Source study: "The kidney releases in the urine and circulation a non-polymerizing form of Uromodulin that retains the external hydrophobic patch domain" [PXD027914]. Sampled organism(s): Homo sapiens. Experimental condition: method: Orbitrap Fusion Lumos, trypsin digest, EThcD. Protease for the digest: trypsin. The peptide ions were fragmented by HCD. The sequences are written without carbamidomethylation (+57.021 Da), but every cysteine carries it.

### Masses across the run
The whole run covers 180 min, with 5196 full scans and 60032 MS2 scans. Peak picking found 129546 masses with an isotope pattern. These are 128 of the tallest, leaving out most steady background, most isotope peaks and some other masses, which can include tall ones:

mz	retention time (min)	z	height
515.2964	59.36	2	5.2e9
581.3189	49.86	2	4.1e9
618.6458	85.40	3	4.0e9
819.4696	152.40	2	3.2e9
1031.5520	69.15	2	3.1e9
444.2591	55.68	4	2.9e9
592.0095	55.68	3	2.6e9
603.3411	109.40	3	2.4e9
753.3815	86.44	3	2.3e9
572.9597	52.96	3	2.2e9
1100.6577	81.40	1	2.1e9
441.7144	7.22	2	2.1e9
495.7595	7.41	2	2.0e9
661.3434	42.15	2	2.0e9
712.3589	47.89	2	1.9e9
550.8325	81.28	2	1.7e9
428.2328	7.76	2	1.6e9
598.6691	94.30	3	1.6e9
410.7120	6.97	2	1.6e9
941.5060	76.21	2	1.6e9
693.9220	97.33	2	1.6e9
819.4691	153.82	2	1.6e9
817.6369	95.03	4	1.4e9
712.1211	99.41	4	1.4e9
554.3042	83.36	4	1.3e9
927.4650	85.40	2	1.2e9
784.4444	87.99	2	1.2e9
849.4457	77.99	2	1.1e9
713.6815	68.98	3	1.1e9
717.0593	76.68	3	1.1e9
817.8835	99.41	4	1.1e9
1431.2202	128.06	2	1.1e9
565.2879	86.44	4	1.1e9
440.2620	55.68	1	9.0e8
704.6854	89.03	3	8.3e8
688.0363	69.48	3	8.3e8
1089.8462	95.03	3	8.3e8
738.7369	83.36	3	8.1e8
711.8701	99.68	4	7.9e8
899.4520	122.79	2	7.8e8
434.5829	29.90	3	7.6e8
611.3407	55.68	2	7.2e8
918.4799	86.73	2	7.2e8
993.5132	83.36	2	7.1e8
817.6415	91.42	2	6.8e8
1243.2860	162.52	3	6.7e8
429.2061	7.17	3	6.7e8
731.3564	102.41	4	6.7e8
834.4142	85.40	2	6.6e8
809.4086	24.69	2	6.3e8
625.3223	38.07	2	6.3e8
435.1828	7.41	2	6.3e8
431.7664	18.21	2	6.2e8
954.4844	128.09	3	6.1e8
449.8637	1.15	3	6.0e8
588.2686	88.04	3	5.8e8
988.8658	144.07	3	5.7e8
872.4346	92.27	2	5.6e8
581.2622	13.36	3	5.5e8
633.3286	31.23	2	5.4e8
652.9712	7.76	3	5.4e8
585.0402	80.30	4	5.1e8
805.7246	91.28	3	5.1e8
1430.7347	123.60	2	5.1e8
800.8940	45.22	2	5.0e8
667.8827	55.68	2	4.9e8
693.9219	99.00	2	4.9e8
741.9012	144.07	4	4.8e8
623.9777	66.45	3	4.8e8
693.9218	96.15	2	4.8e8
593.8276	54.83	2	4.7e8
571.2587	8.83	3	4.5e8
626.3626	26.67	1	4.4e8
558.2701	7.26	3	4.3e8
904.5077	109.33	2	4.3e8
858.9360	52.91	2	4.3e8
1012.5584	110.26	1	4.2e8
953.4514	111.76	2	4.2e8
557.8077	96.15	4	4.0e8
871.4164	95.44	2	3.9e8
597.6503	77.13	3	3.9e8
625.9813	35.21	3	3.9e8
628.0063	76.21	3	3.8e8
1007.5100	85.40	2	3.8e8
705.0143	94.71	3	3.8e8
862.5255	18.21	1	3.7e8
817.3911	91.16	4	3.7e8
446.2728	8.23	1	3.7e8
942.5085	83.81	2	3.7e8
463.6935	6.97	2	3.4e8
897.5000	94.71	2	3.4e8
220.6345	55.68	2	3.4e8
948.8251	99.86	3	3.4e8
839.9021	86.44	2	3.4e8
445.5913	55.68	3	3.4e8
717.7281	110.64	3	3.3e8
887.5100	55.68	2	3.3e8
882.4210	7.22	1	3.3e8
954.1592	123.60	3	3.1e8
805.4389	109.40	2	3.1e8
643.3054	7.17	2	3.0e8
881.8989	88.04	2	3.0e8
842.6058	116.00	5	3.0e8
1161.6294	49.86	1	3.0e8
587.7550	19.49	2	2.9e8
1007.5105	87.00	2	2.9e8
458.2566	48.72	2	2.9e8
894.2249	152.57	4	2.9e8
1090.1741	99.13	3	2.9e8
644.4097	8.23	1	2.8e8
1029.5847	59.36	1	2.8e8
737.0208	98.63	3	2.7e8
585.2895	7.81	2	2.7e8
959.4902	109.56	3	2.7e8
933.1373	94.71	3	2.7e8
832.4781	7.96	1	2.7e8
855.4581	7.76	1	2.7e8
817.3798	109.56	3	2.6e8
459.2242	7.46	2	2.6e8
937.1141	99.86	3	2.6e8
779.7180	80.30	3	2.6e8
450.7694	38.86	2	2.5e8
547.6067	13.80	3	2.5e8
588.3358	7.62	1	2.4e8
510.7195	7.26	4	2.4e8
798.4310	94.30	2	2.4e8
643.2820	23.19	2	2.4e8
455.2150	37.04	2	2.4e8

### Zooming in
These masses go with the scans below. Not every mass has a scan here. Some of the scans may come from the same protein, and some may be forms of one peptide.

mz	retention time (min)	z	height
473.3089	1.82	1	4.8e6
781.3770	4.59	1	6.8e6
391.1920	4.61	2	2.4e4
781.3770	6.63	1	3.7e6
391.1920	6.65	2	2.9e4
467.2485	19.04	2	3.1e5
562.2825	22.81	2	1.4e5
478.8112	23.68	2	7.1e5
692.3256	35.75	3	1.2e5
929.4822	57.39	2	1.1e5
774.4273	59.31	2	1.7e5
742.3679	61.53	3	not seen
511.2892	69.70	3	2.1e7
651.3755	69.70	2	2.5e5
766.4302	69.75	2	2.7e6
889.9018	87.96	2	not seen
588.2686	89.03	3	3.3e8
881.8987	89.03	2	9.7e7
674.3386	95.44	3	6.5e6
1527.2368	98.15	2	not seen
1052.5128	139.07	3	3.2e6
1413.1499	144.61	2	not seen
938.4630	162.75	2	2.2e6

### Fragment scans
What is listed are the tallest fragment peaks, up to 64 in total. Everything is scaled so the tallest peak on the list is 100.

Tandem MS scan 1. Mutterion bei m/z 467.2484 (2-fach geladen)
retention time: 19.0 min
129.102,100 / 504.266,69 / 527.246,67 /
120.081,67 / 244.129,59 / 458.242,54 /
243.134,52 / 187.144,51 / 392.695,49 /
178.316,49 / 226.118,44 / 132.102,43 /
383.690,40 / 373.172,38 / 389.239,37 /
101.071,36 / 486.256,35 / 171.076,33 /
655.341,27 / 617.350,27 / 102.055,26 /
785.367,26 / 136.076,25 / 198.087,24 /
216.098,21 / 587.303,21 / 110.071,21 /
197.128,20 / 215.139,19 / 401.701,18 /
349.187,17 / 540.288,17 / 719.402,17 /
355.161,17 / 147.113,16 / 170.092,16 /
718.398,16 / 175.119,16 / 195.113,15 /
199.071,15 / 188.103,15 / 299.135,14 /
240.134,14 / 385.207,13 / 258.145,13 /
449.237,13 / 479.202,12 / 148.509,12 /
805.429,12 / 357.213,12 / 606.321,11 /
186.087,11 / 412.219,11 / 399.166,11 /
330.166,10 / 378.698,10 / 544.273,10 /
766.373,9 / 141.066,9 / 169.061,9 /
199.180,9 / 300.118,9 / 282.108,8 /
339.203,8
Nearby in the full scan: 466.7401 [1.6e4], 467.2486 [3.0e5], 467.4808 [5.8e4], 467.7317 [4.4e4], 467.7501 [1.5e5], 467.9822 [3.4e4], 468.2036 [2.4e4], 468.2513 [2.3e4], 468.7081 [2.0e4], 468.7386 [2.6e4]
Ranked matches:
1. QSTLDKEL (prob. 99%)
Protein: C4b-binding protein alpha chain (C4BPA, P04003)
Annotated peaks:
ion	m/z
y1	132.102
y3	389.239
y4	504.266
y5	617.350
y6	718.398
y7	805.429
b2	216.098
b7++	401.701
y2-H2O	243.134
y4-H2O	486.256
b2-H2O	198.087
b2-NH3	199.071
b3-H2O	299.135
b3-NH3	300.118
b4-H2O	412.219
b5-H2O	527.246
b6-H2O	655.341
b7-NH3	785.367
b7-H2O++	392.695
a1	101.071
a2	188.103
parent-H2O++	458.242
TL-CO internal	187.144
TL-H2O internal	197.128
TL internal	215.139
KE-H2O internal	240.134
DK internal	244.129
KE internal	258.145
TLD internal	330.166
DKE-H2O internal	355.161
LDK internal	357.213
DKE internal	373.172
imm E	102.055

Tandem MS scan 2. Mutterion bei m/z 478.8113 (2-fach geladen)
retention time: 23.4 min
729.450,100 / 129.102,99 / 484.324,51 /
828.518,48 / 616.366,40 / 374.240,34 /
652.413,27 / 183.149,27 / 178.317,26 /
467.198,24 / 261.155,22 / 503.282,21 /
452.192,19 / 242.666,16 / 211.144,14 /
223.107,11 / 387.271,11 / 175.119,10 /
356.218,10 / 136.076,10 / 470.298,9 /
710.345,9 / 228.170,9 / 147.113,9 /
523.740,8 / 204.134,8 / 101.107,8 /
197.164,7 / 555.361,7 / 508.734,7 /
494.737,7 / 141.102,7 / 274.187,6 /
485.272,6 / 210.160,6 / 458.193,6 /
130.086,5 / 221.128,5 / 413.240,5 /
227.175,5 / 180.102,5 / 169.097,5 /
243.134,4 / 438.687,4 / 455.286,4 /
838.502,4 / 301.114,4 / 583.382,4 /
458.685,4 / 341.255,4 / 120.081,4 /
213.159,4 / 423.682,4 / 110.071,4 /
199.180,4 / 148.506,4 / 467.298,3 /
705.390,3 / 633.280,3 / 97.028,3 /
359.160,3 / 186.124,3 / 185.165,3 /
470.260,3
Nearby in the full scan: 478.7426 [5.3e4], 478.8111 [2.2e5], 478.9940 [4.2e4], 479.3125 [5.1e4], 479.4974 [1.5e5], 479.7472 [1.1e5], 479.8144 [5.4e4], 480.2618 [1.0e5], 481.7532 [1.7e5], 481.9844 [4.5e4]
Ranked matches:
1. KVLEQLVK (prob. 90%)
Protein: TPR and ankyrin repeat-containing protein 1 (TRANK1, O15050)
Annotated peaks:
ion	m/z
y1	147.113
y5	616.366
y6	729.450
y7	828.518
b2	228.170
b3	341.255
b4	470.298
y1-H2O	129.102
y1-NH3	130.086
b2-H2O	210.160
b2-NH3	211.144
a1	101.107
VLEQ internal	470.260

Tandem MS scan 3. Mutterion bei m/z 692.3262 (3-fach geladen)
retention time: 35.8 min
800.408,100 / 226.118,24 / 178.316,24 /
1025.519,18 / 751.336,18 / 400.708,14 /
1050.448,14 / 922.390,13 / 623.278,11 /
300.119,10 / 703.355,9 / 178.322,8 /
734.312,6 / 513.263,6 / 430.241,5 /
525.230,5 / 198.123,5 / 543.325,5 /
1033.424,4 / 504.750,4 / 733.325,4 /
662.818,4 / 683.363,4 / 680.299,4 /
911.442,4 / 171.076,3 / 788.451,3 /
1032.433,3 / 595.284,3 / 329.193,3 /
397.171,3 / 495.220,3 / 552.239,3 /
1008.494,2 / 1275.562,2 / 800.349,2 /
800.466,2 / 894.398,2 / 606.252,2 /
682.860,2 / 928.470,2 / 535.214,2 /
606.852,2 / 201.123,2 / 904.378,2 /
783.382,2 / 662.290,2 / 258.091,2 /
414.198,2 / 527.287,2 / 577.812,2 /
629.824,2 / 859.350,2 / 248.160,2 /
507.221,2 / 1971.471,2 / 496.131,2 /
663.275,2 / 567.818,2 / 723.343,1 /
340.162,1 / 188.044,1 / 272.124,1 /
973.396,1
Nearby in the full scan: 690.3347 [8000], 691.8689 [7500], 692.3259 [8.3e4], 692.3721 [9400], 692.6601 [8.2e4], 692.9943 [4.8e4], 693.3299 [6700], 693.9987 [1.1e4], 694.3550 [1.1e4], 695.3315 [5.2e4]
Ranked matches:
1. AGPP[Oxidation]GP[Oxidation]NGAP[Oxidation]GEPQPCLTGPR (prob. 65%)
2. AGP[Oxidation]P[Oxidation]GPNGAP[Oxidation]GEPQPCLTGPR (prob. 5%)
Same sequence; the site is what is uncertain.
Protein: Ficolin-2 (FCN2, Q15485), if the peptide is right
Annotated peaks for the first candidate:
ion	m/z
y3	329.193
y4	430.241
y5	543.325
y6	703.355
y7	800.408
y7++	400.708
y8	928.470
y9	1025.519
y9++	513.263
y12++	662.818
b3	226.118
b7	623.278
b8	680.299
b9	751.336
b12	1050.448
b14	1275.562
y7-NH3	783.382
y8-NH3	911.442
y9-NH3	1008.494
y9-NH3++	504.750
b7-NH3	606.252
b8-H2O	662.290
b8-NH3	663.275
b9-H2O	733.325
b9-NH3	734.312
b11-NH3	904.378
b12-H2O	1032.433
b12-NH3	1033.424
a3	198.123
a7	595.284
a9	723.343
P[Oxidation]G internal	171.076
PC internal	258.091
P[Oxidation]GE internal	300.119
P[Oxidation]GEP internal	397.171
PP[Oxidation]GP[Oxidation]N internal	495.220
P[Oxidation]GEPQ internal	525.230
PP[Oxidation]GP[Oxidation]NG internal	552.239

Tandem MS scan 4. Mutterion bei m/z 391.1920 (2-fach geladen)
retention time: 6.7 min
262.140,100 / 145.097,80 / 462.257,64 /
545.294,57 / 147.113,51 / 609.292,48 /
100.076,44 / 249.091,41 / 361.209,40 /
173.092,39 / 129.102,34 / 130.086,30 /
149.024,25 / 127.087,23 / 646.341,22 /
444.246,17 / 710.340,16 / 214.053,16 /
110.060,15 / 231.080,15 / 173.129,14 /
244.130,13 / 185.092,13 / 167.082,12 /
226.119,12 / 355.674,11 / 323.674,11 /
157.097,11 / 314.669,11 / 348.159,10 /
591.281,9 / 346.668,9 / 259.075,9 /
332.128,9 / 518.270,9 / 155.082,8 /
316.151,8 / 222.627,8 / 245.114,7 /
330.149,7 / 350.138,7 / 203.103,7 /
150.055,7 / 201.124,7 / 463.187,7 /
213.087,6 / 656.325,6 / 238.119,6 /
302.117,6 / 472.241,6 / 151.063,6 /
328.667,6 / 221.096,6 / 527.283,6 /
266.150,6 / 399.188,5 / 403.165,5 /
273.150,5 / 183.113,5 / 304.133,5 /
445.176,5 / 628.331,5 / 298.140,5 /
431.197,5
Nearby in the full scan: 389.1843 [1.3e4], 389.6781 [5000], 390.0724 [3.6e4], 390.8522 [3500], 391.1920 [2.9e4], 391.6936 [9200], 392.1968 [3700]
Ranked matches:
1. ATM[Oxidation]TVDK (prob. 99%)
Annotated peaks:
ion	m/z
y1	147.113
y2	262.140
y3	361.209
y4	462.257
y5	609.292
y6	710.340
y6++	355.674
b2	173.092
y1-H2O	129.102
y1-NH3	130.086
y2-H2O	244.130
y2-NH3	245.114
y4-H2O	444.246
y4-H2O++	222.627
y5-CH4SO	545.294
y5-H2O	591.281
y6-CH4SO	646.341
y6-CH4SO++	323.674
y6-H2O++	346.668
b2-H2O	155.082
b3-H2O	302.117
b4-H2O	403.165
a2	145.097
TV-CO internal	173.129
TV-H2O internal	183.113
TV internal	201.124
TM[Oxidation]-CO internal	221.096
TM[Oxidation]-H2O internal	231.080
TM[Oxidation] internal	249.091
TVD-H2O internal	298.140
TVD internal	316.151
M[Oxidation]TV-H2O internal	330.149
TM[Oxidation]T-H2O internal	332.128
M[Oxidation]TV internal	348.159
TM[Oxidation]T internal	350.138
M[Oxidation]TVD internal	463.187

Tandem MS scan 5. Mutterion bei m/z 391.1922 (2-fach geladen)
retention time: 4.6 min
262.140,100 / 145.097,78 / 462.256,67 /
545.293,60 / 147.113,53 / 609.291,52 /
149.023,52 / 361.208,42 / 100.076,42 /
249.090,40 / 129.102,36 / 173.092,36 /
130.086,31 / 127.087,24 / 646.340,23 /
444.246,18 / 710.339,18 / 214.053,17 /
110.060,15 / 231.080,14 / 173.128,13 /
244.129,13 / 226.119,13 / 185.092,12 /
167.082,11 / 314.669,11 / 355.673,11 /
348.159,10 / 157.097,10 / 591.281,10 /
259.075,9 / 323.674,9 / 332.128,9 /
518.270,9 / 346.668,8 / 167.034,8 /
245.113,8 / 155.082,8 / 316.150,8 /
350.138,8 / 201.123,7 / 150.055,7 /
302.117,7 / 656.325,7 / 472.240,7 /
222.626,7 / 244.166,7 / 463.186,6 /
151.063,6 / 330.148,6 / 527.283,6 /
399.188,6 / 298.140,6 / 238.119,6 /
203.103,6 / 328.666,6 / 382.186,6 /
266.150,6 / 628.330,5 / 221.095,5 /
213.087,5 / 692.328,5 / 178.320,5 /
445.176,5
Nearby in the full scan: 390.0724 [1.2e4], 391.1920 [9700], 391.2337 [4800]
The same precursor as scan 4, but 2 min earlier. Shared peaks include scan 4's b2, y1, y2, y3, y4, y5, y6 and y6++.
Ranked matches:
1. ATM[Oxidation]TVDK (prob. 99%)
Annotated peaks:
ion	m/z
y1	147.113
y2	262.140
y3	361.208
y4	462.256
y5	609.291
y6	710.339
y6++	355.673
b2	173.092
y1-H2O	129.102
y1-NH3	130.086
y2-H2O	244.129
y2-NH3	245.113
y4-H2O	444.246
y4-H2O++	222.626
y5-CH4SO	545.293
y5-H2O	591.281
y6-CH4SO	646.340
y6-H2O	692.328
y6-CH4SO++	323.674
y6-H2O++	346.668
b2-H2O	155.082
b3-H2O	302.117
a2	145.097
parent-H2O++	382.186
TV-CO internal	173.128
TV internal	201.123
TM[Oxidation]-CO internal	221.095
TM[Oxidation]-H2O internal	231.080
TM[Oxidation] internal	249.090
TVD-H2O internal	298.140
TVD internal	316.150
M[Oxidation]TV-H2O internal	330.148
TM[Oxidation]T-H2O internal	332.128
M[Oxidation]TV internal	348.159
TM[Oxidation]T internal	350.138
M[Oxidation]TVD internal	463.186

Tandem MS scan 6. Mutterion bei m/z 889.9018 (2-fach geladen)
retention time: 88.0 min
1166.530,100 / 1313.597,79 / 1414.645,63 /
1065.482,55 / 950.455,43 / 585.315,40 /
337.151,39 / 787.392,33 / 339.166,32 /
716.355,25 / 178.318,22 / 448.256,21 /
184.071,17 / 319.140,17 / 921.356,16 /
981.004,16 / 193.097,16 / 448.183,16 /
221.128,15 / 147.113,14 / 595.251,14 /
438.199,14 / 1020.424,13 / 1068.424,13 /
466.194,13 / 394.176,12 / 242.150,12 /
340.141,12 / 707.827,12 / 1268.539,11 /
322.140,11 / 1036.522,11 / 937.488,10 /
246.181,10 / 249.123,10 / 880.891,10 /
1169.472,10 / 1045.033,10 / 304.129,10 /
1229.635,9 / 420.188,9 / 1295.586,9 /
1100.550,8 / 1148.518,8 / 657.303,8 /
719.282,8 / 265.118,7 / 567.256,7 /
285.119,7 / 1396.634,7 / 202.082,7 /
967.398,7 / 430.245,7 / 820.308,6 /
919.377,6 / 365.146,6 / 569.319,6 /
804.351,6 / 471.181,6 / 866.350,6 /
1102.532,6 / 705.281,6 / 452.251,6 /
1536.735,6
Ranked matches:
1. GSGYTFTDYAMHW[Oxidation]VK (prob. 70%)
2. GSGYTFTDYAM[Oxidation]HWVK (prob. 20%)
Same sequence; the site is what is uncertain.
Annotated peaks for the first candidate:
ion	m/z
y1	147.113
y2	246.181
y3	448.256
y4	585.315
y5	716.355
y6	787.392
y7	950.455
y8	1065.482
y9	1166.530
y10	1313.597
y10++	657.303
y11	1414.645
y11++	707.827
b3	202.082
b4	365.146
b5	466.194
y3-H2O	430.245
y9-H2O	1148.518
y10-H2O	1295.586
y11-H2O	1396.634
b3-H2O	184.071
b5-H2O	448.183
b6-H2O	595.251
a4	337.151
a5	438.199
parent-H2O++	880.891
TF-CO internal	221.128
TF internal	249.123
YT internal	265.118
GYT-H2O internal	304.129
GYT internal	322.140
HW[Oxidation] internal	340.141
MHW[Oxidation] internal	471.181

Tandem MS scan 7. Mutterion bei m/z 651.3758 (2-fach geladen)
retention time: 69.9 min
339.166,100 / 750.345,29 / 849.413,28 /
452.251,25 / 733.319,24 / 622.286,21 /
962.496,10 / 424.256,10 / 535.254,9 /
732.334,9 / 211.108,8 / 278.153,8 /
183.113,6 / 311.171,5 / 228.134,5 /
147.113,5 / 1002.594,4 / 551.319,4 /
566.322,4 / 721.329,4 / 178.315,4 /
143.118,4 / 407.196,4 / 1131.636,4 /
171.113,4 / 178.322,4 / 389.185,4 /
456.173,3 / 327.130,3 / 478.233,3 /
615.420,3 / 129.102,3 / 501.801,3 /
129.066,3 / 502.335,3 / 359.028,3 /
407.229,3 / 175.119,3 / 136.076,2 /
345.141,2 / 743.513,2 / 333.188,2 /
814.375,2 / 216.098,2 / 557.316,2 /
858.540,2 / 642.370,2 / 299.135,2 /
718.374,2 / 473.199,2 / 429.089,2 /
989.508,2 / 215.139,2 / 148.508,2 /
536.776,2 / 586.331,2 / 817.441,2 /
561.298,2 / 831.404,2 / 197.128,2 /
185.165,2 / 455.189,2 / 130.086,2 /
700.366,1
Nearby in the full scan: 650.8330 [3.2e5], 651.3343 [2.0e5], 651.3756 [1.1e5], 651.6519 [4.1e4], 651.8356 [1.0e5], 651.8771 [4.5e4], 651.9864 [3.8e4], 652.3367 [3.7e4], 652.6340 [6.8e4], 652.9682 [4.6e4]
Ranked matches:
1. GLEGSDKLTILR (prob. 99%)
Protein: Ficolin-2 (FCN2, Q15485) (or a close relative)
Annotated peaks:
ion	m/z
y1	175.119
y4	502.335
y5	615.420
y6	743.513
y7	858.540
y9	1002.594
y9++	501.801
y10	1131.636
y10++	566.322
b2	171.113
y10-H2O++	557.316
b4-H2O	339.166
a2	143.118
parent-H2O++	642.370

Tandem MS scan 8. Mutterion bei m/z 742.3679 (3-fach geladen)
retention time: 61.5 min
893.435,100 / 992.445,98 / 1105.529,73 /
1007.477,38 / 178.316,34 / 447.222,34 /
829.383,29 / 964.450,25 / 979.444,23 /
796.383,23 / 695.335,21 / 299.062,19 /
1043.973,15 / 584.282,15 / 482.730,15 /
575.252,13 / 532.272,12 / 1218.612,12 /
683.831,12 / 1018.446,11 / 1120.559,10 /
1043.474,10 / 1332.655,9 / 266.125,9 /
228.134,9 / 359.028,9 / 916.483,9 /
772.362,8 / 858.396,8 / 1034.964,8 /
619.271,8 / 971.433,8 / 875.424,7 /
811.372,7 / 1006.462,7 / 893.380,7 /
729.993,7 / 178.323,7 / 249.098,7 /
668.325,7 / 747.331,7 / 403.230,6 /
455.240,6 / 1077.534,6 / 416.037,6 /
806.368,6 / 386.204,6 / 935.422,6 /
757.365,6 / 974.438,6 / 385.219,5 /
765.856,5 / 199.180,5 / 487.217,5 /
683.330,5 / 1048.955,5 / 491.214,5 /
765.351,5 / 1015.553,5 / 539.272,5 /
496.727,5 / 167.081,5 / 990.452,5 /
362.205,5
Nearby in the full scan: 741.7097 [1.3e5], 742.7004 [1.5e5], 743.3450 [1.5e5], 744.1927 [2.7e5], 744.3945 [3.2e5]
Ranked matches: no peptide assigned

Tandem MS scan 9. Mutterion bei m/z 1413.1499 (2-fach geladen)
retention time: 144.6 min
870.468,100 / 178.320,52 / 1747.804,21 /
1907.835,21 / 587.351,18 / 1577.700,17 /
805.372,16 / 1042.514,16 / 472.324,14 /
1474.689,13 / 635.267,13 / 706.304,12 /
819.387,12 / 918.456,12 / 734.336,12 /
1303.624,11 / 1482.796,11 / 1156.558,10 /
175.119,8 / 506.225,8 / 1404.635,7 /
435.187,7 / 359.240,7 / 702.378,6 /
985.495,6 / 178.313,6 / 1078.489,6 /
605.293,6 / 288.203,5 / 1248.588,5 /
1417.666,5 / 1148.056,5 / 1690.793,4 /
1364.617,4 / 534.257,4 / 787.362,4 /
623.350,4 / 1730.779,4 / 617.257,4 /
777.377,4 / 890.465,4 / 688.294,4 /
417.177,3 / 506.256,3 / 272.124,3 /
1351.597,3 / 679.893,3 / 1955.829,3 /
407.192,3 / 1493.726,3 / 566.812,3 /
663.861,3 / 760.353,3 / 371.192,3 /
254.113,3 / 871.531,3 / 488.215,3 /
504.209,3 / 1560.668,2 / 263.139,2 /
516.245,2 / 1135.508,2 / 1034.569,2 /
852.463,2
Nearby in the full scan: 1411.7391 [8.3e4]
Ranked matches: no peptide assigned

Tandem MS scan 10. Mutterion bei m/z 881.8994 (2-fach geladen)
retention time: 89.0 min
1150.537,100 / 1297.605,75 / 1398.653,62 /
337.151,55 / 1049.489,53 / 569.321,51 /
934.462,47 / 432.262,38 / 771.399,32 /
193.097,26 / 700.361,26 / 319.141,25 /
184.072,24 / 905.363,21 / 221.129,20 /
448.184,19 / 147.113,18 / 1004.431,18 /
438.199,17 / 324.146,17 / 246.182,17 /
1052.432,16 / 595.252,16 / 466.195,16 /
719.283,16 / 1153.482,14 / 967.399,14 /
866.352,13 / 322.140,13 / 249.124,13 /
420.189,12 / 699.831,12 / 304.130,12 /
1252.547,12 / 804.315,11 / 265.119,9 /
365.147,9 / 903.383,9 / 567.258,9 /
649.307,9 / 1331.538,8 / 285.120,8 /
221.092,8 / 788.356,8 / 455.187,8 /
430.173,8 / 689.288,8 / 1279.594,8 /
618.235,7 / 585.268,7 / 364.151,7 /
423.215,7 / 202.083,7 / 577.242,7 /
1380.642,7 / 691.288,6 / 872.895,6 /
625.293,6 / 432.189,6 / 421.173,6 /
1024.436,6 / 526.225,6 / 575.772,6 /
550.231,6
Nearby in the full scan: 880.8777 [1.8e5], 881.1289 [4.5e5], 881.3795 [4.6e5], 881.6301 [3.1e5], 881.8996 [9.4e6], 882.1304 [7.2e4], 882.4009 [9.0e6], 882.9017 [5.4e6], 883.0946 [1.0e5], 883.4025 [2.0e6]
Ranked matches:
1. GSGYTFTDYAMHWVK (prob. 99%)
Annotated peaks:
ion	m/z
y1	147.113
y2	246.182
y3	432.262
y4	569.321
y5	700.361
y6	771.399
y7	934.462
y8	1049.489
y9	1150.537
y9++	575.772
y10	1297.605
y10++	649.307
y11	1398.653
y11++	699.831
b3	202.083
b4	365.147
b5	466.195
b12	1331.538
y9-NH3++	567.258
y10-H2O	1279.594
y11-H2O	1380.642
b3-H2O	184.072
b5-H2O	448.184
b6-H2O	595.252
a4	337.151
a5	438.199
parent-H2O++	872.895
GY-CO internal	193.097
GY internal	221.092
TF-CO internal	221.129
TF internal	249.124
YT internal	265.119
GYT-H2O internal	304.130
GYT internal	322.140
HW internal	324.146
FTD internal	364.151
HWV internal	423.215
MHW internal	455.187
AMHW internal	526.225

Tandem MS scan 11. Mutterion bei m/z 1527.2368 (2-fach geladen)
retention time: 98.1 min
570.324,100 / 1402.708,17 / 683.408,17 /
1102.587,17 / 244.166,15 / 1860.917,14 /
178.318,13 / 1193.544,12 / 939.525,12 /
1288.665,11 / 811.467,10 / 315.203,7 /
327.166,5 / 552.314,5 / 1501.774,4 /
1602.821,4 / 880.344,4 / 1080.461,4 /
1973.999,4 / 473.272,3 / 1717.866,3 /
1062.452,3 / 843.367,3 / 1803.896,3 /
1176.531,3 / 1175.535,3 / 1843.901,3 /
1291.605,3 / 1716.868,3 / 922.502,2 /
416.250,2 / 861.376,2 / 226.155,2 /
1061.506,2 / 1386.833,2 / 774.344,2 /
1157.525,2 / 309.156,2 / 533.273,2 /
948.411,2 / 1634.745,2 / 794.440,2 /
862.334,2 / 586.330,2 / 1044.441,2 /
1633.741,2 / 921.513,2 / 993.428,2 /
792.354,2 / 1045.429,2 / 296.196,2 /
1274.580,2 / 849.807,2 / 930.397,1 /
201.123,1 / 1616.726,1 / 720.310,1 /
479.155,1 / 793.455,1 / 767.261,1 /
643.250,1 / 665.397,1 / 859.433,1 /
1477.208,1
Ranked matches:
1. VTISCSGSSSNIGSNTVNWYQQLPGTAPK (prob. 99%)
Protein: Immunoglobulin lambda variable 1-44 (IGLV1-44, P01699)
Annotated peaks:
ion	m/z
y2	244.166
y3	315.203
y4	416.250
y5	473.272
y6	570.324
y7	683.408
y8	811.467
y9	939.525
y10	1102.587
y11	1288.665
y12	1402.708
y13	1501.774
y14	1602.821
y15	1716.868
y16	1803.896
y17	1860.917
y18	1973.999
b2	201.123
b8	792.354
b11	1080.461
b12	1193.544
y2-H2O	226.155
y6-H2O	552.314
y7-H2O	665.397
y8-H2O	793.455
y8-NH3	794.440
y9-H2O	921.513
y9-NH3	922.502
y17-NH3	1843.901
b3-H2O	296.196
b8-H2O	774.344
b9-H2O	861.376
b10-H2O	948.411
b11-H2O	1062.452
b12-H2O	1175.535
b17-H2O	1633.741
PGTA internal	327.166
YQQL internal	533.273
b12-H2O M+1	1176.531
b17-H2O M+1	1634.745
y15 M+1	1717.866

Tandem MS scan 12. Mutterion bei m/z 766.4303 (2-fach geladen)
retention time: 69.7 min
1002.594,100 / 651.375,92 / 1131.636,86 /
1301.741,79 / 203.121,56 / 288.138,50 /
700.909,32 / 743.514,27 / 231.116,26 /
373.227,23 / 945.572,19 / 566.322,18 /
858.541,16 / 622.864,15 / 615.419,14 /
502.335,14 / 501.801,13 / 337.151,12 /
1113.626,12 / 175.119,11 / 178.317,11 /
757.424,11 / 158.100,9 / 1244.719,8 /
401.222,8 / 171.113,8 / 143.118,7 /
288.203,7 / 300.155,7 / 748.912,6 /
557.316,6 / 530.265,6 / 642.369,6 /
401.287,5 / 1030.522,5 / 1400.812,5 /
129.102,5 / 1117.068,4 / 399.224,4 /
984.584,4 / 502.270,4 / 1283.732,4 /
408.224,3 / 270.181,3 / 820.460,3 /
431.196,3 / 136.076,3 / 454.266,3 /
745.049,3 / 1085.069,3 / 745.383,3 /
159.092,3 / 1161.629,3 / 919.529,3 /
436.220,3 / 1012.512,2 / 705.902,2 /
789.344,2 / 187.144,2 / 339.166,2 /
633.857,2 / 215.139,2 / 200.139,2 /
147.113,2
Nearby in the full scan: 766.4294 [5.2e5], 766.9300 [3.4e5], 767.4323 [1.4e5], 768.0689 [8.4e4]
Relative to scan 7, this peptide measures about 230.11 Da heavier. The peaks in common include scan 7's y4, y5, y6, y7, y9, y9++, y10 and y10++. Moved by the same mass: that scan's b2 to 401.222 (b4 here).
Ranked matches:
1. MVGLEGSDKLTILR (prob. 99%)
Protein: Ficolin-2 (FCN2, Q15485)
Annotated peaks:
ion	m/z
y1	175.119
y2	288.203
y3	401.287
y4	502.335
y5	615.419
y6	743.514
y7	858.541
y8	945.572
y9	1002.594
y9++	501.801
y10	1131.636
y10++	566.322
y11	1244.719
y11++	622.864
y12	1301.741
y12++	651.375
y13	1400.812
y13++	700.909
b2	231.116
b3	288.138
b4	401.222
b5	530.265
b8	789.344
b10	1030.522
y9-H2O	984.584
y10-H2O	1113.626
y10-H2O++	557.316
y12-H2O	1283.732
y12-H2O++	642.369
b10-H2O	1012.512
a2	203.121
a4	373.227
a5	502.270
parent-H2O++	757.424
GL-CO internal	143.118
GL internal	171.113
LT-CO internal	187.144
LT internal	215.139
VGL internal	270.181
GLE internal	300.155
VGLE internal	399.224

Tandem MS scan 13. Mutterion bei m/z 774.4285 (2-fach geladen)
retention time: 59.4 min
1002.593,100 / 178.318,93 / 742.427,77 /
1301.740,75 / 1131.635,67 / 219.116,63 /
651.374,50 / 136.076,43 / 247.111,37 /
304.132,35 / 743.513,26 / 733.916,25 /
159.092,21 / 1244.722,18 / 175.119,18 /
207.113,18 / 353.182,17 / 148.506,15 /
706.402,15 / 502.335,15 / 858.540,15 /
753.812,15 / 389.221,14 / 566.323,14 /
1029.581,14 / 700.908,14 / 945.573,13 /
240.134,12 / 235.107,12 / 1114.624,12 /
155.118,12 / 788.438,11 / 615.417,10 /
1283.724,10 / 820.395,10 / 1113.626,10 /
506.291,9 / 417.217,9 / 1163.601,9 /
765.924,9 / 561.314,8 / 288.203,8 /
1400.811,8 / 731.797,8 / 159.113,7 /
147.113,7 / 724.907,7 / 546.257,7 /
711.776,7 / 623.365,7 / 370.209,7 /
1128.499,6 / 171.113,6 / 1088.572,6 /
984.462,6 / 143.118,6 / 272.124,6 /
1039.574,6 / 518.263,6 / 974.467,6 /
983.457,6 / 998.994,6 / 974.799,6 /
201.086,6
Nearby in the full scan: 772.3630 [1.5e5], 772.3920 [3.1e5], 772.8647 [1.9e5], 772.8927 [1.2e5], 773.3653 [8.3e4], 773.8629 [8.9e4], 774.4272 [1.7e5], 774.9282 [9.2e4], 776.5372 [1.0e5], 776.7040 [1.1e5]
Relative to scan 12, this peptide measures about 16.00 Da heavier. Recurring here: scan 12's y9, y10, y10++, y11, y12, y12++, y13 and y13++. Shifted by that mass: that scan's b2 to 247.111, b3 to 304.132, b4 to 417.217, b5 to 546.257.
Ranked matches:
1. M[Oxidation]VGLEGSDKLTILR (prob. 99%)
Protein: Ficolin-2 (FCN2, Q15485)
Annotated peaks:
ion	m/z
y1	175.119
y2	288.203
y4	502.335
y5	615.417
y6	743.513
y7	858.540
y8	945.573
y9	1002.593
y10	1131.635
y10++	566.323
y11	1244.722
y12	1301.740
y12++	651.374
y13	1400.811
y13++	700.908
b2	247.111
b3	304.132
b4	417.217
b5	546.257
y10-H2O	1113.626
y12-H2O	1283.724
b3-CH4SO	240.134
a2	219.116
a4	389.221
a5	518.263
parent-CH4SO++	742.427
GL-CO internal	143.118
GL internal	171.113
y10-H2O M+1	1114.624

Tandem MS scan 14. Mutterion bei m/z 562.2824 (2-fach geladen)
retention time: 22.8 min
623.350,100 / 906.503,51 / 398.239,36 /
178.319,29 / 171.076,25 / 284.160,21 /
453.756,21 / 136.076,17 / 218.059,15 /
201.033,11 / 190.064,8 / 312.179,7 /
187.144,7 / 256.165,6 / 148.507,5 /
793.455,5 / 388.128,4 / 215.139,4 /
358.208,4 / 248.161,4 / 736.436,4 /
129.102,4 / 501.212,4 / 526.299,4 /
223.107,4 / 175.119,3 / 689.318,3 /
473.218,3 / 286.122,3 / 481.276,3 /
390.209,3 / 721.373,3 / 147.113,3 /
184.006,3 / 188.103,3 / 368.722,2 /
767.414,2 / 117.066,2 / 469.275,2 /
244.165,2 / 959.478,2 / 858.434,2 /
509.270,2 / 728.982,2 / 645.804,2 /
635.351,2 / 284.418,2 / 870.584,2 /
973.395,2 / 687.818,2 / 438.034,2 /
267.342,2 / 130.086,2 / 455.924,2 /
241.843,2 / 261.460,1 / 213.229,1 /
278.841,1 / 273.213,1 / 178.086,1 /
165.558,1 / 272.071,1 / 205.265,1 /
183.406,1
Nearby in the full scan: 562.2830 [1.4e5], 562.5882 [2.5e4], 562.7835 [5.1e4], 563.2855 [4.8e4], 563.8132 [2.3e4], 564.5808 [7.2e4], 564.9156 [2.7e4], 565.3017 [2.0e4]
Ranked matches:
1. GCP[Oxidation]GLPGAPGPK (prob. 90%)
Protein: Ficolin-2 (FCN2, Q15485) (or a close relative)
Annotated peaks:
ion	m/z
y1	147.113
y2	244.165
y4	398.239
y5	469.275
y6	526.299
y7	623.350
y7++	312.179
y8	736.436
y8++	368.722
y9	793.455
y10	906.503
y10++	453.756
b2	218.059
b4	388.128
b5	501.212
y1-H2O	129.102
y1-NH3	130.086
y3-NH3	284.160
y6-NH3	509.270
a2	190.064
a5	473.218
P[Oxidation]G internal	171.076

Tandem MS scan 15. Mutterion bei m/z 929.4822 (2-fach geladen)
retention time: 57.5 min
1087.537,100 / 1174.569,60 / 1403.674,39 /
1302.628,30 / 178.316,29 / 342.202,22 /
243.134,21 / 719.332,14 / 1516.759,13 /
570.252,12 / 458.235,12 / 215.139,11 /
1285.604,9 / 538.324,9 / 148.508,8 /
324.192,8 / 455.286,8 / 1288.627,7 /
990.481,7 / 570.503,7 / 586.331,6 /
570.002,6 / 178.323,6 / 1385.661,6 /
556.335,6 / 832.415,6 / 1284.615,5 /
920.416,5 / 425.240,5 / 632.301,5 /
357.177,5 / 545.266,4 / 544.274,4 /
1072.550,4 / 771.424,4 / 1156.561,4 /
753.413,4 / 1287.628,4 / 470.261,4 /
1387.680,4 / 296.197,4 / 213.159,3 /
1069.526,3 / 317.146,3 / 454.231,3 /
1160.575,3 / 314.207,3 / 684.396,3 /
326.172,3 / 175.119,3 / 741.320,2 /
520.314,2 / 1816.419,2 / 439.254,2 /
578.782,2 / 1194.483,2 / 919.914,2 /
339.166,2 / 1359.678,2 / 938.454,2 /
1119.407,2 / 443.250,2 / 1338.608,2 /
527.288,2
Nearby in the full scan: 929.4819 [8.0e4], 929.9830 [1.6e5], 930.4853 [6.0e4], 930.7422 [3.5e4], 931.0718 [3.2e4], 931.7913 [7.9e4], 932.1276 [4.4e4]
Ranked matches:
1. Q[Deamidated]IVLTQSPAIMSASPGQ[Deamidated]K (prob. 90%)
Annotated peaks:
ion	m/z
y10	990.481
y11	1087.537
y11++	544.274
y12	1174.569
y13	1302.628
y14	1403.674
y15	1516.759
b2	243.134
b3	342.202
b4	455.286
b5	556.335
b6	684.396
b7	771.424
y11-H2O	1069.526
y12-H2O	1156.561
y12-H2O++	578.782
y13-H2O	1284.615
y13-NH3	1285.604
y14-H2O	1385.661
b3-H2O	324.192
b5-H2O	538.324
b7-H2O	753.413
a2	215.139
a3	314.207
IV internal	213.159
TQS internal	317.146

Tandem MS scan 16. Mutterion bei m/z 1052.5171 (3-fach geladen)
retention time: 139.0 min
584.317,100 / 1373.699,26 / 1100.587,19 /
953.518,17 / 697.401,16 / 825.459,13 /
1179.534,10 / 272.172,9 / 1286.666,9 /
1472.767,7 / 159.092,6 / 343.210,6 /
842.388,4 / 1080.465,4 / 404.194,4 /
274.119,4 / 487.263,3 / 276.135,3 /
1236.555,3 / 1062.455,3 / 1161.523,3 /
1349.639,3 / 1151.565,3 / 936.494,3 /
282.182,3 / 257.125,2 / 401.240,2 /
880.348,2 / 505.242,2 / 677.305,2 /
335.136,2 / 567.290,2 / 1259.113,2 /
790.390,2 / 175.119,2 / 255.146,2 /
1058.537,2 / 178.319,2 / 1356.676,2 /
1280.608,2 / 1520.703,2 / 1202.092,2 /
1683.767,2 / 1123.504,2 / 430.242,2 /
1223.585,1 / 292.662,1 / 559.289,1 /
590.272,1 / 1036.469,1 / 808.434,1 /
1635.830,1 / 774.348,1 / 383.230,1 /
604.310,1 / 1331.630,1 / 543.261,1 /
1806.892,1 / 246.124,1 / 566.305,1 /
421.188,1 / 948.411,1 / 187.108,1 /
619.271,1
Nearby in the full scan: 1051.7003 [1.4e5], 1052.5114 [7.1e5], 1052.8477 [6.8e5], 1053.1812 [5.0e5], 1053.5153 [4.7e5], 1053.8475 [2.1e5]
Ranked matches:
1. GLVRETFAW[Oxidation]CHFYWYLTNEGIAHLR (prob. 25%)
Protein: Plectin (PLEC, Q15149), if the peptide is right
Annotated peaks:
ion	m/z
y1	175.119
y11	1286.666
y12	1472.767
y13	1635.830
b12	1520.703
b13	1683.767
b13++	842.388
b9-H2O	1058.537
b19-H2O++	1236.555
imm W	159.092

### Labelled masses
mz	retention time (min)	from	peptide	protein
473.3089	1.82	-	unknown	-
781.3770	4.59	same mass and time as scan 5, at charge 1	ATM[Oxidation]TVDK	-
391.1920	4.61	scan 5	ATM[Oxidation]TVDK	-
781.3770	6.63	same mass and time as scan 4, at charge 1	ATM[Oxidation]TVDK	-
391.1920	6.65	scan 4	ATM[Oxidation]TVDK	-
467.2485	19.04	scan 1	QSTLDKEL	C4BPA
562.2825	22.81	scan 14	GCP[Oxidation]GLPGAPGPK	FCN2 (or a close relative)
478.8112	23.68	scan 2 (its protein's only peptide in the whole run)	KVLEQLVK	TRANK1 (rests on one peptide)
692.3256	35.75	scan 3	AGPP[Oxidation]GP[Oxidation]NGAP[Oxidation]GEPQPCLTGPR (uncertain)	FCN2, if the peptide is right
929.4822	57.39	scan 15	Q[Deamidated]IVLTQSPAIMSASPGQ[Deamidated]K	-
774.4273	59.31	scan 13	M[Oxidation]VGLEGSDKLTILR	FCN2
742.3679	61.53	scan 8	unknown	-
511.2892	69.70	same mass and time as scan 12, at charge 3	MVGLEGSDKLTILR	FCN2
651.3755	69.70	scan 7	GLEGSDKLTILR	FCN2 (or a close relative)
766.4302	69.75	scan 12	MVGLEGSDKLTILR	FCN2
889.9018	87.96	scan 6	GSGYTFTDYAMHW[Oxidation]VK (site uncertain)	-
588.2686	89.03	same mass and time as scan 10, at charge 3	GSGYTFTDYAMHWVK	-
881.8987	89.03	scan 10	GSGYTFTDYAMHWVK	-
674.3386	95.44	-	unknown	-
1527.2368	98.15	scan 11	VTISCSGSSSNIGSNTVNWYQQLPGTAPK	IGLV1-44
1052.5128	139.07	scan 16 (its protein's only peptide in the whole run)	GLVRETFAW[Oxidation]CHFYWYLTNEGIAHLR (only a guess)	PLEC, if the peptide is right (rests on one peptide)
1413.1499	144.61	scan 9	unknown	-
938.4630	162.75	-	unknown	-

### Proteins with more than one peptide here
- Scans 7, 12, 13 and 14: 3 peptides of Ficolin-2 (FCN2, Q15485). These scans cover residues 37-62 of its 313 residues. 2 of the peptides could also come from a close relative. Scan 3 may belong here too.